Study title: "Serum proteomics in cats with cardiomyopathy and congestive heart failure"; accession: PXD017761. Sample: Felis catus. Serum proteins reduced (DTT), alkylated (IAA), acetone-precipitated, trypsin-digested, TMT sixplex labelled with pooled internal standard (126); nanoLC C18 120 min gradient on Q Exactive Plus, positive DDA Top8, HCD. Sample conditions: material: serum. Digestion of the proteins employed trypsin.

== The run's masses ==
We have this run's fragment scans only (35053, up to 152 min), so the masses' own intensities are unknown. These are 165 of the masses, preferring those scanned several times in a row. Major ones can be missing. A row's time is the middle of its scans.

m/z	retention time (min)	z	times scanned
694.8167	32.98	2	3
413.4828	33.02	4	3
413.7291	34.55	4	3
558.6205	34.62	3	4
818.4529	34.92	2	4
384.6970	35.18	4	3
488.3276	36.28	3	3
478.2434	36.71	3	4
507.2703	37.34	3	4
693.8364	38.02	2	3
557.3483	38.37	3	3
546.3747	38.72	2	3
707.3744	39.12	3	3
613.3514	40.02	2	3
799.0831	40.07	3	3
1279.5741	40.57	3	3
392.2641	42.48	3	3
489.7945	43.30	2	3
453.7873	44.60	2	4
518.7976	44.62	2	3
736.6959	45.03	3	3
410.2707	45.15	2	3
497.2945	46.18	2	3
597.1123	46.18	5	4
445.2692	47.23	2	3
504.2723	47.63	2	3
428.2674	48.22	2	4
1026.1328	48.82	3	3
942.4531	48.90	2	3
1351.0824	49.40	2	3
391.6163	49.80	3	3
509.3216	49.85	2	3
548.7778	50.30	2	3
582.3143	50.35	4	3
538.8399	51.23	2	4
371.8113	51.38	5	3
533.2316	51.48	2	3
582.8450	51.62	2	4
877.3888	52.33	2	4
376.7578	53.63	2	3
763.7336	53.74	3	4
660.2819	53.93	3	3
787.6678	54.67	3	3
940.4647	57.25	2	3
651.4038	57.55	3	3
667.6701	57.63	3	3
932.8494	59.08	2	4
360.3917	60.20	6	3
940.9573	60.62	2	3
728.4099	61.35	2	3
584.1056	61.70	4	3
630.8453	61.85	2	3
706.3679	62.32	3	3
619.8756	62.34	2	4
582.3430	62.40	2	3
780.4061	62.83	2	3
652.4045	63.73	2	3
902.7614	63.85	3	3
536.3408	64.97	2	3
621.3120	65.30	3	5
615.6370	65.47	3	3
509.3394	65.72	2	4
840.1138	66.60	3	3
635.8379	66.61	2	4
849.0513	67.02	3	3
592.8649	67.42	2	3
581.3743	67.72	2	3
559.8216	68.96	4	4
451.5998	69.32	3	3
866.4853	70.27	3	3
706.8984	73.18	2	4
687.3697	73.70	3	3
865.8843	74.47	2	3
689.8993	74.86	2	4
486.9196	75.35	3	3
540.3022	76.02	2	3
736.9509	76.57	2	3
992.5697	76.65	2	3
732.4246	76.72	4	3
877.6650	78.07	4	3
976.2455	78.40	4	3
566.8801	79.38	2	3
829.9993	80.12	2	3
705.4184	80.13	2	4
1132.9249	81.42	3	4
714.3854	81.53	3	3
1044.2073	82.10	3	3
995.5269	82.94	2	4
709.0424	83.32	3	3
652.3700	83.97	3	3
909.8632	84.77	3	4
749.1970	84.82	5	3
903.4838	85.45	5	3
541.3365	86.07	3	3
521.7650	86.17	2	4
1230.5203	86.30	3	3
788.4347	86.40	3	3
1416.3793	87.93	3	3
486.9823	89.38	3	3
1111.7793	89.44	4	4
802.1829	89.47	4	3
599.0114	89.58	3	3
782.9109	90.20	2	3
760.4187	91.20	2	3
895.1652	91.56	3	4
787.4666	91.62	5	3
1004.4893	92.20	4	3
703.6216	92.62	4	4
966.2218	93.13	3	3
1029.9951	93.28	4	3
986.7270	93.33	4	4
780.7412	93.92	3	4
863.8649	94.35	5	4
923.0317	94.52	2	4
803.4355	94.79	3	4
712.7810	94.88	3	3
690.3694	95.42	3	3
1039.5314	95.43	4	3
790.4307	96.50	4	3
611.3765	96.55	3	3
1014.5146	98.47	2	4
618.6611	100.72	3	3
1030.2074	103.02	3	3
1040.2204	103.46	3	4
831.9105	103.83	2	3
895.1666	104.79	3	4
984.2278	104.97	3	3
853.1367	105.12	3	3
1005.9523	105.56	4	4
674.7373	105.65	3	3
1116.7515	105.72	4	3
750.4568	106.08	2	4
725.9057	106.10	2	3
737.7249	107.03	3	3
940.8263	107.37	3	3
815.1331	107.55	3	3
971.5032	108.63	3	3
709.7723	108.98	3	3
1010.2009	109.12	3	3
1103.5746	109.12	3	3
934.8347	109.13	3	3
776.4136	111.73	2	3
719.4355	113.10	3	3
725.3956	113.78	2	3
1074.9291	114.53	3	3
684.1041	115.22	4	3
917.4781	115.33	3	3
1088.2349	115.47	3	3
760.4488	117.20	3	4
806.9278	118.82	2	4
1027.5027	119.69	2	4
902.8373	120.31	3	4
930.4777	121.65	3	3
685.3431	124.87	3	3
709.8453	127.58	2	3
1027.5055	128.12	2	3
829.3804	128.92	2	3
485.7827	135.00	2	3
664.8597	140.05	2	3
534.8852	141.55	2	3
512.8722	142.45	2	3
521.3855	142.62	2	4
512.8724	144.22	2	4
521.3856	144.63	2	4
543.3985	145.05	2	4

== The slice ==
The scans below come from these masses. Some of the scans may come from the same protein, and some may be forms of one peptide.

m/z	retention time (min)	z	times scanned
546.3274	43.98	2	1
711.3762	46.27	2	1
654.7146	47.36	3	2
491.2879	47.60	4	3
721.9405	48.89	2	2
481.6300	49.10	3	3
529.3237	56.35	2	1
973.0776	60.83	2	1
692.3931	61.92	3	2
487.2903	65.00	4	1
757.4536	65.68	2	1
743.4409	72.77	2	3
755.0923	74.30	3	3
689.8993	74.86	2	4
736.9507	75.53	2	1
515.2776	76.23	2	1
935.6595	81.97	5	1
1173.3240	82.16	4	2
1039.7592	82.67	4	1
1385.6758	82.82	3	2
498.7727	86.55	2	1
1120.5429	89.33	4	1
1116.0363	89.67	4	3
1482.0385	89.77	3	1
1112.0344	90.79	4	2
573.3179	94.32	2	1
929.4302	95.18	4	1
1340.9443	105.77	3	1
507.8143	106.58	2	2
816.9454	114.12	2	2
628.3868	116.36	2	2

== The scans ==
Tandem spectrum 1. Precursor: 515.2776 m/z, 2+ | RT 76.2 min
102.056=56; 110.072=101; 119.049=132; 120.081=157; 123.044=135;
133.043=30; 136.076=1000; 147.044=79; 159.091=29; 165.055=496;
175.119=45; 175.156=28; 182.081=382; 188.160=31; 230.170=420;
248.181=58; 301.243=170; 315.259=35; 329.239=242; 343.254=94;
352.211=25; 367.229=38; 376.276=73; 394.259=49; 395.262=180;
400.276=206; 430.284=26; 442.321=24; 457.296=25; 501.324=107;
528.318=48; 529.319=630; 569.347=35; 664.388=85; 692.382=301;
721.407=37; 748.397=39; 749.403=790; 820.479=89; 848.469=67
Potential peptides:
1. (tmt)-VAEYGVY (high)
Protein: Haptoglobin (E3UTY9)
Assigned peaks: 102.056 (imm E), 136.076 (imm Y), 182.081 (y1), 230.170 (cleaved tag), 301.243 (a1), 329.239 (b1), 400.276 (b2), 501.324 (a3), 529.319 (b3), 664.388 (a4), 692.382 (b4), 721.407 (a5), 749.403 (b5), 820.479 (a6), 848.469 (b6)

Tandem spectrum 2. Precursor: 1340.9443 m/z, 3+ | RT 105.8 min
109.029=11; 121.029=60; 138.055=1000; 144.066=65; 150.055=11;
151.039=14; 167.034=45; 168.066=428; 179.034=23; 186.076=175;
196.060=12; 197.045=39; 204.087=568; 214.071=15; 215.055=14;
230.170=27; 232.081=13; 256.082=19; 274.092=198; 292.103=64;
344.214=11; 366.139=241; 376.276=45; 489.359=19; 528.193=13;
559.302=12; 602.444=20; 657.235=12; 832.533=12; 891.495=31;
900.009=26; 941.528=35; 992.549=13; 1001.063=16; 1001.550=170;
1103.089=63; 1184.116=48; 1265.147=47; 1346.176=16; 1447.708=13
Potential peptides:
1. (tmt)-NTNFNFTELLK(tmt) plus an N-glycan near 2222 Da; its composition is open (fairly high)
Protein: Haptoglobin (E3UTY9)
Assigned peaks: 138.055 (ox HexNAc fragment), 144.066 (ox HexNAc fragment), 168.066 (ox HexNAc-2H2O), 186.076 (ox HexNAc-H2O), 204.087 (ox HexNAc), 230.170 (cleaved tag), 274.092 (ox NeuAc-H2O), 292.103 (ox NeuAc), 344.214 (b1), 366.139 (ox HexHexNAc), 376.276 (y1), 489.359 (y2), 528.193 (ox Hex2HexNAc), 559.302 (b3), 602.444 (y3), 657.235 (ox HexHexNAcNeuAc), 832.533 (y5), 900.009 (Y0++), 1001.550 (Y1++), 1103.089 (Y2++), 1184.116 (Y3++), 1265.147 (Y4++), 1346.176 (Y5++)

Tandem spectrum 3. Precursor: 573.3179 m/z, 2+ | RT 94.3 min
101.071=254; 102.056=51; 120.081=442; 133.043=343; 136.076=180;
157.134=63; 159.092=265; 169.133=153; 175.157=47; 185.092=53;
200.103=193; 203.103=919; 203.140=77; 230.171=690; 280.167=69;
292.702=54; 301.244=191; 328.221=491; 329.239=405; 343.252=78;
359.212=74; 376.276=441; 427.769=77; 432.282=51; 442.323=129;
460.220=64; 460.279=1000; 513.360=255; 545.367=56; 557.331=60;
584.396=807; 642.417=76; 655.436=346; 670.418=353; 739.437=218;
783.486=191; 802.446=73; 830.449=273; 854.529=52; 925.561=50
Potential peptides:
1. (tmt)-VMPIC(cam)LPS (high)
Protein: Haptoglobin (E3UTY9)
Assigned peaks: 133.043 (imm C(cam)), 185.092 (y2-H2O), 203.103 (y2), 230.171 (cleaved tag), 301.244 (a1), 329.239 (b1), 432.282 (a2), 460.279 (b2), 557.331 (b3), 642.417 (a4), 670.418 (b4), 830.449 (b5)

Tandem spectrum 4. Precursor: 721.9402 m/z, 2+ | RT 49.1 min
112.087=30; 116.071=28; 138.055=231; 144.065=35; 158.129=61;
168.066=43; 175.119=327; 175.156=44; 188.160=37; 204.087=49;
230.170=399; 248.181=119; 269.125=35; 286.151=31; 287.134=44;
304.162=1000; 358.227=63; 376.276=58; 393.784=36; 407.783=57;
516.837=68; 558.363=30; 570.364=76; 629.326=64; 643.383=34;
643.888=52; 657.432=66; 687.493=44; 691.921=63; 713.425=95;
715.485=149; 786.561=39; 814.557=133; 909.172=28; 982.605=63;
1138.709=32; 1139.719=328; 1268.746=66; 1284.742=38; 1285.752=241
Potential peptides:
1. (tmt)-QK(tmt)VPIDER (high)
Protein: Haptoglobin (E3UTY9)
Assigned peaks: 112.087 (imm R-NH3), 175.119 (y1), 230.170 (cleaved tag), 286.151 (y2-H2O), 287.134 (y2-NH3), 304.162 (y2), 358.227 (b1), 570.364 (b6++), 629.326 (y5), 687.493 (a2), 713.425 (parent-NH3++), 715.485 (b2), 786.561 (a3), 814.557 (b3), 1139.719 (b6)

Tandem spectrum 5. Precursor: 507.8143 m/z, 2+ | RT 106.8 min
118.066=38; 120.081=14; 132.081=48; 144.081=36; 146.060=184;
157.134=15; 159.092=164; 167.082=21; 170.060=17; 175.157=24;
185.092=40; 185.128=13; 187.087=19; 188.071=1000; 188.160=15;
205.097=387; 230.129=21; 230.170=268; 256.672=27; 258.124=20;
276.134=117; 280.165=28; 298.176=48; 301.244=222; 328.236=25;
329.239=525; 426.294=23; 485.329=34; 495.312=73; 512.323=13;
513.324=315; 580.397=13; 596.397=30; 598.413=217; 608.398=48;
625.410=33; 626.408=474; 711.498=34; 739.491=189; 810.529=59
Potential peptides:
1. (tmt)-VPSILAW (high)
Protein: Haptoglobin (E3UTY9)
Assigned peaks: 157.134 (int(LA-CO)), 159.092 (imm W), 167.082 (int(PS-H2O)), 185.092 (int(PS)), 185.128 (int(LA)), 187.087 (y1-H2O), 205.097 (y1), 230.170 (cleaved tag), 258.124 (y2-H2O), 276.134 (y2), 280.165 (int(PSI-H2O)), 298.176 (int(PSI)), 301.244 (a1), 329.239 (b1), 426.294 (b2), 485.329 (a3), 495.312 (b3-H2O), 513.324 (b3), 598.413 (a4), 608.398 (b4-H2O), 626.408 (b4), 711.498 (a5), 739.491 (b5), 810.529 (b6)

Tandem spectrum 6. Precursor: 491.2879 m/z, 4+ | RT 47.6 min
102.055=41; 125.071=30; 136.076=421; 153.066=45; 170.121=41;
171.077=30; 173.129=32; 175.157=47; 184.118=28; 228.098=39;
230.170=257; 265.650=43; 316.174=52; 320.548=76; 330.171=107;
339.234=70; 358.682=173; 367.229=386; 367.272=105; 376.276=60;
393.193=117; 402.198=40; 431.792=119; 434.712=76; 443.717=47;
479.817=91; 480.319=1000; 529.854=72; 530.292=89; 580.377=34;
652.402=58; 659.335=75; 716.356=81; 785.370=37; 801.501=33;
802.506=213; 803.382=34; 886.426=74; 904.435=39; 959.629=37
Potential peptides:
1. (tmt)-HYEGSTVPEK(tmt)K(tmt) (high)
Protein: Haptoglobin (E3UTY9)
Assigned peaks: 102.055 (imm E), 136.076 (imm Y), 184.118 (b1++), 230.170 (cleaved tag), 265.650 (b2++), 320.548 (y4+++), 330.171 (b3++), 339.234 (a1), 358.682 (b4++), 367.229 (b1), 367.272 (y2++), 376.276 (y1), 393.193 (b5-H2O++), 402.198 (b5++), 431.792 (y3++), 443.717 (b6-H2O++), 480.319 (y4++), 529.854 (y5++), 530.292 (b2), 580.377 (y6++), 652.402 (y8++), 659.335 (b3), 716.356 (b4), 803.382 (b5), 886.426 (b6-H2O), 904.435 (b6), 959.629 (y4)

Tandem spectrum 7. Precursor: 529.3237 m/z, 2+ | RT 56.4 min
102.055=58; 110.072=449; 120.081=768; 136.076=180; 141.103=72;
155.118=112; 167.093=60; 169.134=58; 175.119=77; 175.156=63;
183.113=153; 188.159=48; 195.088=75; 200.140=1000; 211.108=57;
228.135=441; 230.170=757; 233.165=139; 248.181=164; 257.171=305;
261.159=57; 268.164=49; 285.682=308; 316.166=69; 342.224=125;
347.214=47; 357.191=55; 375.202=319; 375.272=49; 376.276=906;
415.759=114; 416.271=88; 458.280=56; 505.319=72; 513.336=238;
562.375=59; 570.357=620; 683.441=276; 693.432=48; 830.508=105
Potential peptides:
1. NLFLGHK(tmt) (high)
Protein: Haptoglobin (E3UTY9)
Assigned peaks: 110.072 (imm H), 120.081 (imm F), 167.093 (int(GH-CO)), 195.088 (int(GH)), 200.140 (a2), 211.108 (b2-NH3), 228.135 (b2), 230.170 (cleaved tag), 233.165 (int(LF-CO)), 261.159 (int(LF)), 342.224 (y4++), 357.191 (b3-H2O), 375.202 (b3), 376.276 (y1), 415.759 (y5++), 513.336 (y2), 570.357 (y3), 683.441 (y4), 830.508 (y5)

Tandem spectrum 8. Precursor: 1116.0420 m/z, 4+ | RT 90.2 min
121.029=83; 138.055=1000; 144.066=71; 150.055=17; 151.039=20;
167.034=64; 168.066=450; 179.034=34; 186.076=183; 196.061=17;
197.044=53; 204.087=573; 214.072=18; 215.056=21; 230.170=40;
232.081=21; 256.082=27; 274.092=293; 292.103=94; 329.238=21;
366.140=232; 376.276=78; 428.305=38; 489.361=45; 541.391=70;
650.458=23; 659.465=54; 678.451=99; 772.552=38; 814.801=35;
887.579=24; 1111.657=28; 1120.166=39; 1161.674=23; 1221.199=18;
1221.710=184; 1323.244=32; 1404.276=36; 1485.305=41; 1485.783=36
Potential peptides:
1. (tmt)-VVLHPNYSNVDIGLIK(tmt), glycosylated (about 2222 Da of glycan, composition uncertain) (fairly high)
Protein: Haptoglobin (E3UTY9)
Assigned peaks: 138.055 (ox HexNAc fragment), 144.066 (ox HexNAc fragment), 168.066 (ox HexNAc-2H2O), 186.076 (ox HexNAc-H2O), 204.087 (ox HexNAc), 230.170 (cleaved tag), 274.092 (ox NeuAc-H2O), 292.103 (ox NeuAc), 329.238 (b1), 366.140 (ox HexHexNAc), 376.276 (y1), 428.305 (b2), 489.361 (y2), 541.391 (b3), 650.458 (a4), 659.465 (y4), 678.451 (b4), 772.552 (y5), 814.801 (Y1+++), 887.579 (y6), 1120.166 (Y0++), 1221.710 (Y1++), 1323.244 (Y2++), 1404.276 (Y3++), 1485.305 (Y4++)

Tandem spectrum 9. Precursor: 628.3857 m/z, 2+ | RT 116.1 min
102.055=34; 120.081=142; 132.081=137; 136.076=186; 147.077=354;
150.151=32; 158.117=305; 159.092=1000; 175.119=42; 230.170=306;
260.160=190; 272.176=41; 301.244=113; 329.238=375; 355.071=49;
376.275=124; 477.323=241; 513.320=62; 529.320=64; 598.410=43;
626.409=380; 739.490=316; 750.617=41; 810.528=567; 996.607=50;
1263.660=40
Compared with scan 5, the neutral mass is about 241.14 Da heavier. Shared peaks include that scan's b1, b3, b4, b5 and b6.
Potential peptides:
1. (tmt)-VPSILAWIQ (high)
Protein: Haptoglobin (E3UTY9)
Assigned peaks: 147.077 (y1), 159.092 (imm W), 230.170 (cleaved tag), 260.160 (y2), 301.244 (a1), 329.238 (b1), 513.320 (b3), 598.410 (a4), 626.409 (b4), 739.490 (b5), 810.528 (b6), 996.607 (b7)

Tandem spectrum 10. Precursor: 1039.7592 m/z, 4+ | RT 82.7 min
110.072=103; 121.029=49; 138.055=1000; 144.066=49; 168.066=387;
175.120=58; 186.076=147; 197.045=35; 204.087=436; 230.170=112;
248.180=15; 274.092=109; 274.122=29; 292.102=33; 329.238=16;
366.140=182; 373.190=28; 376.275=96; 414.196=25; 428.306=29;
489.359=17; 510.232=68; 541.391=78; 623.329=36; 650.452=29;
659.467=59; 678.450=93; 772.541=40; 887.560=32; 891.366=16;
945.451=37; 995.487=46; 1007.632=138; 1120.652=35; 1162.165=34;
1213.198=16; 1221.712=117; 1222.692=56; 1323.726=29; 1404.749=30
Potential peptides: no peptide assigned

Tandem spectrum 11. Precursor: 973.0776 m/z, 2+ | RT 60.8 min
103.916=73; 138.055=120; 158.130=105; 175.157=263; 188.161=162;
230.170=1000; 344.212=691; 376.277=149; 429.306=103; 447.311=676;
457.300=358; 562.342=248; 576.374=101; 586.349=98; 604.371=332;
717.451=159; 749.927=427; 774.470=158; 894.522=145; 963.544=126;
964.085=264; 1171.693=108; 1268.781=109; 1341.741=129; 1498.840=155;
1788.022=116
Potential peptides:
1. (tmt)-NLFLGHK(tmt)DDAK(tmt) (high)
Protein: Haptoglobin (E3UTY9)
Assigned peaks: 230.170 (cleaved tag), 344.212 (b1), 376.277 (y1), 429.306 (a2), 447.311 (y2), 457.300 (b2), 562.342 (y3), 576.374 (a3), 586.349 (y6++), 604.371 (b3), 717.451 (b4), 749.927 (b9++), 774.470 (b5), 964.085 (parent-H2O++), 1171.693 (y6), 1268.781 (b7), 1498.840 (b9)

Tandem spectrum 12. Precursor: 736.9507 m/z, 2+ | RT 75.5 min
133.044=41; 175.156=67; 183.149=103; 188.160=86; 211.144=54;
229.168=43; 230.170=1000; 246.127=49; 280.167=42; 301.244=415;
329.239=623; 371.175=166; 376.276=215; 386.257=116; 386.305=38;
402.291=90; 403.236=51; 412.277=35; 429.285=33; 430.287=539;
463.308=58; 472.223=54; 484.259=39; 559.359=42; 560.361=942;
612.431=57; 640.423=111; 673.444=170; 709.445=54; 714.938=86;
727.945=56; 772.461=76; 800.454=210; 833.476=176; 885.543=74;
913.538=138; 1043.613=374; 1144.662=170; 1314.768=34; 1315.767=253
Potential peptides:
1. (tmt)-VTPIC(cam)LPSK(tmt) (high)
Protein: a variant or close relative of Haptoglobin (E3UTY9)
Assigned peaks: 133.044 (imm C(cam)), 183.149 (int(PI-CO)), 211.144 (int(PI)), 230.170 (cleaved tag), 301.244 (a1), 329.239 (b1), 371.175 (int(PIC(cam))), 376.276 (y1), 402.291 (a2), 412.277 (b2-H2O), 430.287 (b2), 463.308 (y2), 472.223 (int(TPIC(cam))), 484.259 (int(PIC(cam)L)), 560.361 (y3), 612.431 (a4), 640.423 (b4), 673.444 (y4), 727.945 (parent-H2O++), 772.461 (a5), 800.454 (b5), 833.476 (y5), 885.543 (a6), 913.538 (b6), 1043.613 (y7), 1144.662 (y8)

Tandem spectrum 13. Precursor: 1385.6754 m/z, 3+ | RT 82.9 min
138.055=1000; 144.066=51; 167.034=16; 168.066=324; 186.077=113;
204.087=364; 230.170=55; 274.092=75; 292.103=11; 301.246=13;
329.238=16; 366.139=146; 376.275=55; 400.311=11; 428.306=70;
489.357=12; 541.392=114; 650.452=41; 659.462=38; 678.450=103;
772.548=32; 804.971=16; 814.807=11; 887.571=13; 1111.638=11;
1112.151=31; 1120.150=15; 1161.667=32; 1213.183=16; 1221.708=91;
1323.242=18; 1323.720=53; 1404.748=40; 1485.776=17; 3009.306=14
Potential peptides:
1. (tmt)-VVLHPN(HexNAc4Hex5NeuAc1)YSNVDIGLIK(tmt) via the M+2 peak (fairly high)
Protein: Haptoglobin (E3UTY9)
Assigned peaks: 138.055 (ox HexNAc fragment), 144.066 (ox HexNAc fragment), 168.066 (ox HexNAc-2H2O), 186.077 (ox HexNAc-H2O), 204.087 (ox HexNAc), 230.170 (cleaved tag), 274.092 (ox NeuAc-H2O), 292.103 (ox NeuAc), 301.246 (a1), 329.238 (b1), 366.139 (ox HexHexNAc), 376.275 (y1), 400.311 (a2), 428.306 (b2), 489.357 (y2), 541.392 (b3), 650.452 (a4), 659.462 (y4), 678.450 (b4), 772.548 (y5), 814.807 (Y1+++), 887.571 (y6), 1120.150 (Y0++), 1221.708 (Y1++), 1323.242 (Y2++)

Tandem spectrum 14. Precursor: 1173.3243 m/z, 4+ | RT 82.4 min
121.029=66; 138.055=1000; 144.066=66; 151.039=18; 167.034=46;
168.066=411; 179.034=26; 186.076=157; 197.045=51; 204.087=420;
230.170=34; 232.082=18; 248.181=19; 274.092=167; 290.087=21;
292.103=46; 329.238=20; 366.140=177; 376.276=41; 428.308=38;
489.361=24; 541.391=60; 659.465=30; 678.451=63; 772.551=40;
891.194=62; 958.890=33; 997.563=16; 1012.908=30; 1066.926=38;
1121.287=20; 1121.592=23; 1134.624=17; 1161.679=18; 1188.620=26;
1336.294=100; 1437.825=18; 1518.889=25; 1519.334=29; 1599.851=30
Potential peptides: none found

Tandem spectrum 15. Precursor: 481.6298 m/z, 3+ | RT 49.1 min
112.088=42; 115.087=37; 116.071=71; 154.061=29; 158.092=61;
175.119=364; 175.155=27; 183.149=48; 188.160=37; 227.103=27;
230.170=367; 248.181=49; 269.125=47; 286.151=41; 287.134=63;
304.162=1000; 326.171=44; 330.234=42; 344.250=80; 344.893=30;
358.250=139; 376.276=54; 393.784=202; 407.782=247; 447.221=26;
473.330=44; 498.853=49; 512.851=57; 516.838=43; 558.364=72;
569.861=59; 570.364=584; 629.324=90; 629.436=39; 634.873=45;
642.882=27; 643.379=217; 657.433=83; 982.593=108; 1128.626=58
The same neutral mass as scan 4, at another charge and at about the same time. The peaks in common include that scan's b6++, y1, y2 and y5.
Potential peptides:
1. (tmt)-QK(tmt)VPIDER (high)
Protein: Haptoglobin (E3UTY9)
Assigned peaks: 112.088 (imm R-NH3), 158.092 (y1-NH3), 175.119 (y1), 230.170 (cleaved tag), 286.151 (y2-H2O), 287.134 (y2-NH3), 304.162 (y2), 326.171 (int(PID)), 330.234 (a1), 358.250 (b2++), 407.782 (b3++), 512.851 (b5++), 570.364 (b6++), 629.324 (y5)

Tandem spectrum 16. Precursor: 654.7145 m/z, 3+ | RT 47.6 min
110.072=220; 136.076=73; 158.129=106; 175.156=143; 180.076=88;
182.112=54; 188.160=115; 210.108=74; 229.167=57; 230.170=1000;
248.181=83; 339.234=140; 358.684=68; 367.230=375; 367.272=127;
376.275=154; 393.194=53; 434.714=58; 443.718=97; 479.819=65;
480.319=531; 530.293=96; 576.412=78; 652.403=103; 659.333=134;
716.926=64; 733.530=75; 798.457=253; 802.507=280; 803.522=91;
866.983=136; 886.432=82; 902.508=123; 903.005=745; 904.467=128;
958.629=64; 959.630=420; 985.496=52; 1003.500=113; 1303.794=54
Same neutral mass as scan 6, at another charge and at about the same time. Recurring here: scan 6's b2, b3, b4++, y1, y2++, y4, y4++ and y8++.
Potential peptides:
1. (tmt)-HYEGSTVPEK(tmt)K(tmt) (high)
Protein: Haptoglobin (E3UTY9)
Assigned peaks: 110.072 (imm H), 136.076 (imm Y), 230.170 (cleaved tag), 339.234 (a1), 358.684 (b4++), 367.230 (b1), 367.272 (y2++), 376.275 (y1), 393.194 (b5-H2O++), 443.718 (b6-H2O++), 480.319 (y4++), 530.293 (b2), 652.403 (y8++), 659.333 (b3), 716.926 (y9++), 733.530 (y2), 798.457 (y10++), 886.432 (b6-H2O), 959.630 (y4), 985.496 (b7-H2O), 1003.500 (b7), 1303.794 (y8)

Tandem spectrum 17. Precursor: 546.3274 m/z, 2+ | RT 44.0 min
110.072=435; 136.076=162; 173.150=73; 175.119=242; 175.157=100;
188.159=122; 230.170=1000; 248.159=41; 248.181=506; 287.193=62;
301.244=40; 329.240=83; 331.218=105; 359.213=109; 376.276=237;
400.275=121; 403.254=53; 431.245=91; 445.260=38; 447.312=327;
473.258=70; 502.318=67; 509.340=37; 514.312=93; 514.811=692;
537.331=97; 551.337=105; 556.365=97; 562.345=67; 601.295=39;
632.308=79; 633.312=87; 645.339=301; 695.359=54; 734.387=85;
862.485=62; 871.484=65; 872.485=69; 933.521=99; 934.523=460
Potential peptides:
1. (tmt)-GGSVDAK(tmt) (high)
Protein: Haptoglobin (E3UTY9)
Assigned peaks: 230.170 (cleaved tag), 287.193 (b1), 376.276 (y1), 403.254 (a3), 431.245 (b3), 447.312 (y2), 562.345 (y3), 645.339 (b5)

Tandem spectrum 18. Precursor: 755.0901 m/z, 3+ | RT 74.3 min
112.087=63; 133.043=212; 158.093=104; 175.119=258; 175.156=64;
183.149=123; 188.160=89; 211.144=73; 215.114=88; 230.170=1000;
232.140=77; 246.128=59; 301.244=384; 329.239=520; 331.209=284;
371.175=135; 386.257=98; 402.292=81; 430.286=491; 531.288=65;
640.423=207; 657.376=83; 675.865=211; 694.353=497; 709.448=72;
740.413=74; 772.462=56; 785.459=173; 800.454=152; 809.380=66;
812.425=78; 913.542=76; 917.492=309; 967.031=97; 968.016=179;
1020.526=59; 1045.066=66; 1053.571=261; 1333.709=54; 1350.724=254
Against scan 12, the neutral mass is about 790.36 Da heavier. The peaks in common include scan 12's b1, b2, b4, b5 and b6. Shifted by that mass: that scan's y3 to 1350.724 (y10 here).
Potential peptides:
1. (tmt)-VTPIC(cam)LPSK(tmt)DYAEVGR (high)
Protein: a variant or close relative of Haptoglobin (E3UTY9)
Assigned peaks: 112.087 (imm R-NH3), 133.043 (imm C(cam)), 158.093 (y1-NH3), 175.119 (y1), 183.149 (int(PI-CO)), 211.144 (int(PI)), 215.114 (y2-NH3), 230.170 (cleaved tag), 232.140 (y2), 301.244 (a1), 329.239 (b1), 331.209 (y3), 371.175 (int(PIC(cam))), 402.292 (a2), 430.286 (b2), 531.288 (y5), 640.423 (b4), 657.376 (int(PSK(tmt)D)), 675.865 (y10++), 694.353 (y6), 772.462 (a5), 785.459 (b10++), 800.454 (b5), 809.380 (y7), 812.425 (y12++), 913.542 (b6), 917.492 (y14++), 967.031 (b13++), 968.016 (y15++), 1045.066 (b15++), 1350.724 (y10)

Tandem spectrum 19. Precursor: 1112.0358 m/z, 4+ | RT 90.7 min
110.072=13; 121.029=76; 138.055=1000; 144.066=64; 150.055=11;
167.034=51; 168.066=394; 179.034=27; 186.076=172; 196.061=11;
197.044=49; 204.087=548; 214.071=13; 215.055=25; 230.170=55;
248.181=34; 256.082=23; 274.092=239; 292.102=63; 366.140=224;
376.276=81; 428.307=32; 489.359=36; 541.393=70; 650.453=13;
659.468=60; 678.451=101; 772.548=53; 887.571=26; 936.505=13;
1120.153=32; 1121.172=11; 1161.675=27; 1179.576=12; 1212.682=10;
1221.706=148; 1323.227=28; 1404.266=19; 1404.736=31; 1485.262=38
Potential peptides:
1. (tmt)-VVLHPN(HexNAc4Hex5NeuAc2)YSNVDIGLIK(tmt) via the M+1 peak (fairly high)
Protein: Haptoglobin (E3UTY9)
Assigned peaks: 110.072 (imm H), 138.055 (ox HexNAc fragment), 144.066 (ox HexNAc fragment), 168.066 (ox HexNAc-2H2O), 186.076 (ox HexNAc-H2O), 204.087 (ox HexNAc), 230.170 (cleaved tag), 274.092 (ox NeuAc-H2O), 292.102 (ox NeuAc), 366.140 (ox HexHexNAc), 376.276 (y1), 428.307 (b2), 489.359 (y2), 541.393 (b3), 650.453 (a4), 659.468 (y4), 678.451 (b4), 772.548 (y5), 887.571 (y6), 936.505 (Y3+++), 1120.153 (Y0++), 1221.706 (Y1++), 1323.227 (Y2++), 1404.266 (Y3++)

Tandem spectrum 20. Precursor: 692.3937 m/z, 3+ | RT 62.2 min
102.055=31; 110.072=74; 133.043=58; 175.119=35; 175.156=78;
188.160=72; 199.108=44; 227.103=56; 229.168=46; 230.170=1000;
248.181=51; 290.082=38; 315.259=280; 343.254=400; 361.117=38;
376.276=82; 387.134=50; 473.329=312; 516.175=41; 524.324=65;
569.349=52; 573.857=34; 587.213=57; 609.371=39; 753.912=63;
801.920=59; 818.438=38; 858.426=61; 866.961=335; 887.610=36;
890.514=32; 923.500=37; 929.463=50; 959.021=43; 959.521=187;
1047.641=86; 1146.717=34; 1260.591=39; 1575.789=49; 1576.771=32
Potential peptides:
1. (tmt)-LPEC(cam)EAVC(cam)GK(tmt)PK(tmt) (high)
Protein: Haptoglobin (E3UTY9)
Assigned peaks: 102.055 (imm E), 133.043 (imm C(cam)), 199.108 (int(PE-CO)), 227.103 (int(PE)), 230.170 (cleaved tag), 290.082 (int(EC(cam))), 315.259 (a1), 343.254 (b1), 361.117 (int(C(cam)EA)), 376.276 (y1), 387.134 (int(PEC(cam))), 473.329 (y2), 516.175 (int(PEC(cam)E)), 524.324 (y5++), 569.349 (b3), 573.857 (y6++), 587.213 (int(PEC(cam)EA)), 609.371 (y7++), 753.912 (y9++), 801.920 (b10++), 818.438 (y10++), 858.426 (b5), 866.961 (y11++), 887.610 (y4), 929.463 (b6), 1047.641 (y5), 1146.717 (y6)

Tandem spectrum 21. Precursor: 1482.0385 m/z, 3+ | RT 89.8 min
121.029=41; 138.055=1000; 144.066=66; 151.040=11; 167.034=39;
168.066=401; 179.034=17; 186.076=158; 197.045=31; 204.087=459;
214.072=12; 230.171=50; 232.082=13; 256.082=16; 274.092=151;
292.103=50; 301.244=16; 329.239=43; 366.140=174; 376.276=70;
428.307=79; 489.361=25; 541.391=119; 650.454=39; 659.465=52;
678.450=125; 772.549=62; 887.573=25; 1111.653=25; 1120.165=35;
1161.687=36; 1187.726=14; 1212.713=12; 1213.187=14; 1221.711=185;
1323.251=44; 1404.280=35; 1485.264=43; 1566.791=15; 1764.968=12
Potential peptides:
1. (tmt)-VVLHPN(HexNAc4Hex5NeuAc2)YSNVDIGLIK(tmt) (fairly high)
Protein: Haptoglobin (E3UTY9)
Assigned peaks: 138.055 (ox HexNAc fragment), 144.066 (ox HexNAc fragment), 168.066 (ox HexNAc-2H2O), 186.076 (ox HexNAc-H2O), 204.087 (ox HexNAc), 230.171 (cleaved tag), 274.092 (ox NeuAc-H2O), 292.103 (ox NeuAc), 301.244 (a1), 329.239 (b1), 366.140 (ox HexHexNAc), 376.276 (y1), 428.307 (b2), 489.361 (y2), 541.391 (b3), 650.454 (a4), 659.465 (y4), 678.450 (b4), 772.549 (y5), 887.573 (y6), 1120.165 (Y0++), 1187.726 (y9), 1221.711 (Y1++), 1323.251 (Y2++), 1404.280 (Y3++)

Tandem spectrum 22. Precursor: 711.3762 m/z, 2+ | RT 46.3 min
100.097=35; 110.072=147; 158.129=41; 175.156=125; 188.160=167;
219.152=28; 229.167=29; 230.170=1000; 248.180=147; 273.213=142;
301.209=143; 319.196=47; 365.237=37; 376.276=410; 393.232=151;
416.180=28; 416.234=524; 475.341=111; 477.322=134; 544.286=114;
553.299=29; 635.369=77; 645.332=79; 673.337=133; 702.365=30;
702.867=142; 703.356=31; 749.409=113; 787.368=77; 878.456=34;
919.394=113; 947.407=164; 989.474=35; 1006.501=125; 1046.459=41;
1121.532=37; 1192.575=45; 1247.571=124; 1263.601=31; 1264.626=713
Potential peptides:
1. (tmt)-ADQENC(cam)VK(tmt) (high)
Protein: Haptoglobin (E3UTY9)
Assigned peaks: 230.170 (cleaved tag), 273.213 (a1), 301.209 (b1), 376.276 (y1), 416.234 (b2), 475.341 (y2), 544.286 (b3), 635.369 (y3), 645.332 (a4), 673.337 (b4), 702.365 (parent-H2O++), 702.867 (parent-NH3++), 749.409 (y4), 787.368 (b5), 878.456 (y5), 947.407 (b6), 989.474 (y6-NH3), 1006.501 (y6), 1046.459 (b7), 1121.532 (y7)

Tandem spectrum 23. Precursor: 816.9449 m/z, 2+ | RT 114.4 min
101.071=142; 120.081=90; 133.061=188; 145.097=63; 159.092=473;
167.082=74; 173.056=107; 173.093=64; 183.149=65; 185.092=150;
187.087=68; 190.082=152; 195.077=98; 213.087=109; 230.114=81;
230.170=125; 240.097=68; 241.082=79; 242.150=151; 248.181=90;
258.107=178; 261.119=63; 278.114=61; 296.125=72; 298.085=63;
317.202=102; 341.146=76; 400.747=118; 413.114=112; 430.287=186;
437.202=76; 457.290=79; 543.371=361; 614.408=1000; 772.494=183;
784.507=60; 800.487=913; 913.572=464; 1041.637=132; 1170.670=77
Potential peptides:
1. (tmt)-SILAWIQETTAGN (high)
Protein: Haptoglobin (E3UTY9)
Assigned peaks: 101.071 (imm Q), 133.061 (y1), 145.097 (int(TA-CO)), 159.092 (imm W), 173.056 (y2-NH3), 173.093 (int(TA)), 190.082 (y2), 230.114 (int(TAG)), 230.170 (cleaved tag), 240.097 (int(QE-H2O)), 242.150 (int(IQ)), 258.107 (int(QE)), 261.119 (y3), 317.202 (b1), 430.287 (b2), 543.371 (b3), 614.408 (b4), 772.494 (a5), 800.487 (b5), 913.572 (b6), 1041.637 (b7), 1170.670 (b8)

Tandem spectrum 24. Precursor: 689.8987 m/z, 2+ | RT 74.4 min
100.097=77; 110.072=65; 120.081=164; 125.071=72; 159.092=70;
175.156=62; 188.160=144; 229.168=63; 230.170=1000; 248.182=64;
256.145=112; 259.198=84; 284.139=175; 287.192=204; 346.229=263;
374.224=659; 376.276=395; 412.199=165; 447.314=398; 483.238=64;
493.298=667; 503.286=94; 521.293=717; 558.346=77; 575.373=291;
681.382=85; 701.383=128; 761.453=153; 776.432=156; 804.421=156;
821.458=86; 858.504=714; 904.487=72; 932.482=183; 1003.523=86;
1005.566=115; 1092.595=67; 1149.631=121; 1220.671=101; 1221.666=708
Potential peptides:
1. (tmt)-GSFPWQAK(tmt) (high)
Protein: Haptoglobin (E3UTY9)
Assigned peaks: 120.081 (imm F), 159.092 (imm W), 230.170 (cleaved tag), 256.145 (int(PW-CO)), 259.198 (a1), 284.139 (int(PW)), 287.192 (b1), 346.229 (a2), 374.224 (b2), 376.276 (y1), 412.199 (int(PWQ)), 447.314 (y2), 483.238 (int(PWQA)), 493.298 (a3), 503.286 (y6++), 521.293 (b3), 558.346 (y3-NH3), 575.373 (y3), 681.382 (parent-NH3++), 761.453 (y4), 776.432 (a5), 804.421 (b5), 858.504 (y5), 904.487 (a6), 932.482 (b6), 1003.523 (b7), 1005.566 (y6), 1092.595 (y7)

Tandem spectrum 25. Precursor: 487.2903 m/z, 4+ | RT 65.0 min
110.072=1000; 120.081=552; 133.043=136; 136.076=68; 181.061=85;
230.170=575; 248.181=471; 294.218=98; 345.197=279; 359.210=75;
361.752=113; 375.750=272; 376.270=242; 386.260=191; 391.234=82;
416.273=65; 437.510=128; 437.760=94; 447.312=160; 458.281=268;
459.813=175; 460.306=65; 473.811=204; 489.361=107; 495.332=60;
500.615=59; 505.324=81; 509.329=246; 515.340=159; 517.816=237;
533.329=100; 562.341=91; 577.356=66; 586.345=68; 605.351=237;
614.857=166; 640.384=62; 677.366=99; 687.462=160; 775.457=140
Against scan 11, this peptide measures about 0.99 Da heavier. The peaks in common include scan 11's y2, y3 and y6++. Shifted by that mass: scan 11's b1 to 345.197, b2 to 458.281, b3 to 605.351, b5 to 775.457.
Potential peptides:
1. (tmt)-N(deam)LFLGHK(tmt)DDAK(tmt) (high)
Protein: Haptoglobin (E3UTY9)
Assigned peaks: 110.072 (imm H), 120.081 (imm F), 230.170 (cleaved tag), 345.197 (b1), 391.234 (y6+++), 447.312 (y2), 458.281 (b2), 500.615 (b9+++), 517.816 (y5++), 562.341 (y3), 577.356 (a3), 586.345 (y6++), 605.351 (b3), 614.857 (y7++), 677.366 (y4), 775.457 (b5)

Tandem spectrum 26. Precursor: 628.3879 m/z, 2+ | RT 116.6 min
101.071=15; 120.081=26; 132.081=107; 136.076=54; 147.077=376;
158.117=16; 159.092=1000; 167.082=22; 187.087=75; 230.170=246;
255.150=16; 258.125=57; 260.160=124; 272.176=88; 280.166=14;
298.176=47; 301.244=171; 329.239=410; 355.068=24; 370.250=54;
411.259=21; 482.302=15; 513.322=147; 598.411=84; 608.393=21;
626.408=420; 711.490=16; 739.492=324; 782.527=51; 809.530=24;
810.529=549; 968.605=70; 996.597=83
The same precursor as scan 9. The peaks in common include that scan's b1, b3, b4, b5, b6, y1 and y2.
Potential peptides:
1. (tmt)-VPSILAWIQ (high)
Protein: Haptoglobin (E3UTY9)
Assigned peaks: 101.071 (imm Q), 147.077 (y1), 159.092 (imm W), 230.170 (cleaved tag), 258.125 (int(AW)), 260.160 (y2), 280.166 (int(PSI-H2O)), 298.176 (int(PSI)), 301.244 (a1), 329.239 (b1), 411.259 (int(PSIL)), 513.322 (b3), 598.411 (a4), 608.393 (b4-H2O), 626.408 (b4), 739.492 (b5), 810.529 (b6)

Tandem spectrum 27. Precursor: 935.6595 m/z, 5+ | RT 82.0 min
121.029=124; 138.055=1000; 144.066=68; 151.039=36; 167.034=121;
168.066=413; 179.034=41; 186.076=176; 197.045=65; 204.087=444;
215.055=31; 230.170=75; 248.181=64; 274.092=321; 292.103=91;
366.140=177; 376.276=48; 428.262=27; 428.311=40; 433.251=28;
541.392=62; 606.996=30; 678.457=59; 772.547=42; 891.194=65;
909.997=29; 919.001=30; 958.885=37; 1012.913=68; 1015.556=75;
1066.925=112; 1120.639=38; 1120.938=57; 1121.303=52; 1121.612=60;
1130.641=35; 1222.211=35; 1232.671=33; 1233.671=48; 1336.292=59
Potential peptides: unassigned

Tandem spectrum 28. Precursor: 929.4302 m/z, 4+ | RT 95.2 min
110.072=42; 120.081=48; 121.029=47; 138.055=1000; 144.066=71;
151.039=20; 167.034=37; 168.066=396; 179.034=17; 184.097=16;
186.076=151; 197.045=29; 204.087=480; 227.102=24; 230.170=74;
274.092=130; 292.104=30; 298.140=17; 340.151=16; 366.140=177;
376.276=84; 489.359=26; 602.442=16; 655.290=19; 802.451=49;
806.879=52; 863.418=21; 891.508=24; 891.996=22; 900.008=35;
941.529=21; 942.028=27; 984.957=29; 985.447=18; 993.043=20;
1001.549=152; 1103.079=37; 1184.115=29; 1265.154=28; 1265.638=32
Potential peptides:
1. (tmt)-NTNFN(HexNAc4Hex5NeuAc1)FTELLK(tmt) via the M+2 peak (fairly high)
Protein: Haptoglobin (E3UTY9)
Assigned peaks: 120.081 (imm F), 138.055 (ox HexNAc fragment), 144.066 (ox HexNAc fragment), 168.066 (ox HexNAc-2H2O), 186.076 (ox HexNAc-H2O), 204.087 (ox HexNAc), 230.170 (cleaved tag), 274.092 (ox NeuAc-H2O), 292.104 (ox NeuAc), 366.140 (ox HexHexNAc), 376.276 (y1), 489.359 (y2), 602.442 (y3), 900.008 (Y0++), 1001.549 (Y1++), 1103.079 (Y2++), 1184.115 (Y3++), 1265.154 (Y4++)

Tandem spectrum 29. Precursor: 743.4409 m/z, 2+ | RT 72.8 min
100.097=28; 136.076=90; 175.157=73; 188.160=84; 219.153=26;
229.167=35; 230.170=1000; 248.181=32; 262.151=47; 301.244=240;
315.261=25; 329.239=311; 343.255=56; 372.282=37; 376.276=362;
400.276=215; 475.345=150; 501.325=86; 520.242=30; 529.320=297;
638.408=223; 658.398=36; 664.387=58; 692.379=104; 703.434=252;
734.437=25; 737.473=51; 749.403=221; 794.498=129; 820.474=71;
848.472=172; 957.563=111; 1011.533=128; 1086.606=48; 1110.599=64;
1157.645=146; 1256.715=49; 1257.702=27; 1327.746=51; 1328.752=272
Relative to scan 1, the neutral mass is about 456.33 Da heavier. Recurring here: that scan's b1, b2, b3, b4, b5 and b6. Shifted by that mass: that scan's y1 to 638.408 (y3 here).
Potential peptides:
1. (tmt)-VAEYGVYVK(tmt) (high)
Protein: Haptoglobin (E3UTY9)
Assigned peaks: 136.076 (imm Y), 230.170 (cleaved tag), 301.244 (a1), 329.239 (b1), 372.282 (a2), 376.276 (y1), 400.276 (b2), 475.345 (y2), 501.325 (a3), 529.320 (b3), 638.408 (y3), 664.387 (a4), 692.379 (b4), 734.437 (parent-H2O++), 737.473 (y4), 749.403 (b5), 794.498 (y5), 820.474 (a6), 848.472 (b6), 957.563 (y6), 1011.533 (b7), 1086.606 (y7), 1110.599 (b8), 1157.645 (y8)

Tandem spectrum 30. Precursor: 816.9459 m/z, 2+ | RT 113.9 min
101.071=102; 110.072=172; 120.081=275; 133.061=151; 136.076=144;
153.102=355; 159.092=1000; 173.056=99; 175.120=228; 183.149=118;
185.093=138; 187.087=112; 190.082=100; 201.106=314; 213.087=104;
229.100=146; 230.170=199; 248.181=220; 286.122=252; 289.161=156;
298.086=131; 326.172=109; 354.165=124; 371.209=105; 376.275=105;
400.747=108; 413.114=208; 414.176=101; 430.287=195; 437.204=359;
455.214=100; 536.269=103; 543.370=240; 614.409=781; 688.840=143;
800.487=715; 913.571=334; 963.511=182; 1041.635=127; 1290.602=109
Same precursor as scan 23. Recurring here: that scan's b2, b3, b4, b5, b6, b7, y1 and y2.
Potential peptides:
1. (tmt)-SILAWIQETTAGN (high)
Protein: Haptoglobin (E3UTY9)
Assigned peaks: 101.071 (imm Q), 133.061 (y1), 159.092 (imm W), 173.056 (y2-NH3), 190.082 (y2), 230.170 (cleaved tag), 371.209 (int(LAW)), 430.287 (b2), 543.370 (b3), 614.409 (b4), 800.487 (b5), 913.571 (b6), 1041.635 (b7)

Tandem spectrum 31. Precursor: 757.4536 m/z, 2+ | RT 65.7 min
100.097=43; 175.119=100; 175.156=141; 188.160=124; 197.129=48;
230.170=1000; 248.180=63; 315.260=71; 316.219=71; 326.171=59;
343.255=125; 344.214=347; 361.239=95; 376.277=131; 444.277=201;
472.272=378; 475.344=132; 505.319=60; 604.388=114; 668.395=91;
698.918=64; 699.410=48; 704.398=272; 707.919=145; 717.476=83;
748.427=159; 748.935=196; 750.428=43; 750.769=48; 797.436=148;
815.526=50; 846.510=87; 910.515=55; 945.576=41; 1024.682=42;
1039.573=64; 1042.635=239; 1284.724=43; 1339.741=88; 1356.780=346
Potential peptides:
1. (tmt)-NQPVEIEK(tmt)V (high)
Protein: Haptoglobin (E3UTY9)
Assigned peaks: 197.129 (int(PV)), 230.170 (cleaved tag), 316.219 (a1), 326.171 (int(PVE)), 344.214 (b1), 444.277 (a2), 472.272 (b2), 475.344 (y2), 604.388 (y3), 668.395 (b4), 698.918 (b8++), 717.476 (y4), 748.935 (parent-NH3++), 797.436 (b5), 846.510 (y5), 910.515 (b6), 945.576 (y6), 1039.573 (b7), 1042.635 (y7)

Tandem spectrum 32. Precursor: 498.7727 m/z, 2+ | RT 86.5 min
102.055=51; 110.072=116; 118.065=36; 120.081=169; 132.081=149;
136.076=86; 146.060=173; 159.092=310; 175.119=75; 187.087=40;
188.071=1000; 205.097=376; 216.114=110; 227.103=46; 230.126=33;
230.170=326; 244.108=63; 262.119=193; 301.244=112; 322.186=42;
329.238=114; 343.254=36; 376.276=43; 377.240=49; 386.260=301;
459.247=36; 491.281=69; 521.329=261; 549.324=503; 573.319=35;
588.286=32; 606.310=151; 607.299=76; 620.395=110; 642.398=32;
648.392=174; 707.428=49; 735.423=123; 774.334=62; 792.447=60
Potential peptides:
1. (tmt)-VGYVSGW (high)
Protein: Haptoglobin (E3UTY9)
Assigned peaks: 136.076 (imm Y), 159.092 (imm W), 187.087 (y1-H2O), 205.097 (y1), 230.170 (cleaved tag), 244.108 (y2-H2O), 262.119 (y2), 301.244 (a1), 329.238 (b1), 386.260 (b2), 521.329 (a3), 549.324 (b3), 620.395 (a4), 648.392 (b4), 707.428 (a5), 735.423 (b5), 792.447 (b6)

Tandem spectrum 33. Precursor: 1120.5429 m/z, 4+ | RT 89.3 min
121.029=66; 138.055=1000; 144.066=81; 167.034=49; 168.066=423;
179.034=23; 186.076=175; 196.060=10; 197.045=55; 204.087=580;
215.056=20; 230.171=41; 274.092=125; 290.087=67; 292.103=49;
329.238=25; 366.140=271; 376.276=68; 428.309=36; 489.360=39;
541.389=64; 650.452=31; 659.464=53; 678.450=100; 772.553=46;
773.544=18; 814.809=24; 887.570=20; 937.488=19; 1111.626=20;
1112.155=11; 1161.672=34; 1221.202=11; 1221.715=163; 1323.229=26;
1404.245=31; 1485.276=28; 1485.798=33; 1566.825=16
Potential peptides:
1. (tmt)-VVLHPNYSNVDIGLIK(tmt) plus an N-glycan near 2239 Da; its composition is open, taking the precursor as the M+1 isotope peak (fairly high)
Protein: Haptoglobin (E3UTY9)
Assigned peaks: 138.055 (ox HexNAc fragment), 144.066 (ox HexNAc fragment), 168.066 (ox HexNAc-2H2O), 186.076 (ox HexNAc-H2O), 204.087 (ox HexNAc), 230.171 (cleaved tag), 329.238 (b1), 366.140 (ox HexHexNAc), 376.276 (y1), 428.309 (b2), 489.360 (y2), 541.389 (b3), 650.452 (a4), 659.464 (y4), 678.450 (b4), 772.553 (y5), 814.809 (Y1+++), 887.570 (y6), 1221.715 (Y1++), 1323.229 (Y2++)

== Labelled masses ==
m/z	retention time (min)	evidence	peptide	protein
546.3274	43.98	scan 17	(tmt)-GGSVDAK(tmt)	Haptoglobin (E3UTY9)
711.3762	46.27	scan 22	(tmt)-ADQENC(cam)VK(tmt)	Haptoglobin (E3UTY9)
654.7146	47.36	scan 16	(tmt)-HYEGSTVPEK(tmt)K(tmt)	Haptoglobin (E3UTY9)
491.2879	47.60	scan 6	(tmt)-HYEGSTVPEK(tmt)K(tmt)	Haptoglobin (E3UTY9)
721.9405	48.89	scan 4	(tmt)-QK(tmt)VPIDER	Haptoglobin (E3UTY9)
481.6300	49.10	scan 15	(tmt)-QK(tmt)VPIDER	Haptoglobin (E3UTY9)
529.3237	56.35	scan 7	NLFLGHK(tmt)	Haptoglobin (E3UTY9)
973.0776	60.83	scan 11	(tmt)-NLFLGHK(tmt)DDAK(tmt)	Haptoglobin (E3UTY9)
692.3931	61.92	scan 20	(tmt)-LPEC(cam)EAVC(cam)GK(tmt)PK(tmt)	Haptoglobin (E3UTY9)
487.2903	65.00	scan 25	(tmt)-N(deam)LFLGHK(tmt)DDAK(tmt)	Haptoglobin (E3UTY9)
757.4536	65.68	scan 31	(tmt)-NQPVEIEK(tmt)V	Haptoglobin (E3UTY9)
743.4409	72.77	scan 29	(tmt)-VAEYGVYVK(tmt)	Haptoglobin (E3UTY9)
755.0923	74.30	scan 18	(tmt)-VTPIC(cam)LPSK(tmt)DYAEVGR	a variant or close relative of Haptoglobin (E3UTY9)
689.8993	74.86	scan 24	(tmt)-GSFPWQAK(tmt)	Haptoglobin (E3UTY9)
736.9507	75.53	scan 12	(tmt)-VTPIC(cam)LPSK(tmt)	a variant or close relative of Haptoglobin (E3UTY9)
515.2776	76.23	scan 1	(tmt)-VAEYGVY	Haptoglobin (E3UTY9)
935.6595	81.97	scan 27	no label	-
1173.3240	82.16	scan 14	no label	-
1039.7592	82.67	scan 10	no label	-
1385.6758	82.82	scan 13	(tmt)-VVLHPN(HexNAc4Hex5NeuAc1)YSNVDIGLIK(tmt) via the M+2 peak	Haptoglobin (E3UTY9)
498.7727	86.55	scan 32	(tmt)-VGYVSGW	Haptoglobin (E3UTY9)
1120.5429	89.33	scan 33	(tmt)-VVLHPNYSNVDIGLIK(tmt) with an N-glycan of about 2239 Da, composition not settled, taking the precursor as the M+1 isotope peak	Haptoglobin (E3UTY9)
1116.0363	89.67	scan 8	(tmt)-VVLHPNYSNVDIGLIK(tmt) with an N-glycan of about 2222 Da, composition not settled	Haptoglobin (E3UTY9)
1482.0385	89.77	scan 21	(tmt)-VVLHPN(HexNAc4Hex5NeuAc2)YSNVDIGLIK(tmt)	Haptoglobin (E3UTY9)
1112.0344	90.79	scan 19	(tmt)-VVLHPN(HexNAc4Hex5NeuAc2)YSNVDIGLIK(tmt) via the M+1 peak	Haptoglobin (E3UTY9)
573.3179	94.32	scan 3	(tmt)-VMPIC(cam)LPS	Haptoglobin (E3UTY9)
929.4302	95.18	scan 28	(tmt)-NTNFN(HexNAc4Hex5NeuAc1)FTELLK(tmt) via the M+2 peak	Haptoglobin (E3UTY9)
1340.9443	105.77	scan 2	(tmt)-NTNFNFTELLK(tmt), glycosylated (about 2222 Da of glycan, composition uncertain)	Haptoglobin (E3UTY9)
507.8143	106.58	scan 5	(tmt)-VPSILAW	Haptoglobin (E3UTY9)
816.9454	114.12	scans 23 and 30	(tmt)-SILAWIQETTAGN	Haptoglobin (E3UTY9)
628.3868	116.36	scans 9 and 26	(tmt)-VPSILAWIQ	Haptoglobin (E3UTY9)

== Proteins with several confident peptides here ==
- Scans 1, 2, 3, 4, 5, 6, 7, 8, 9, 11, 12, 13, 15, 16, 17, 18, 19, 20, 21, 22, 23, 24, 25, 26, 28, 29, 30, 31, 32 and 33: 20 peptides of Haptoglobin (E3UTY9) or of its close relatives.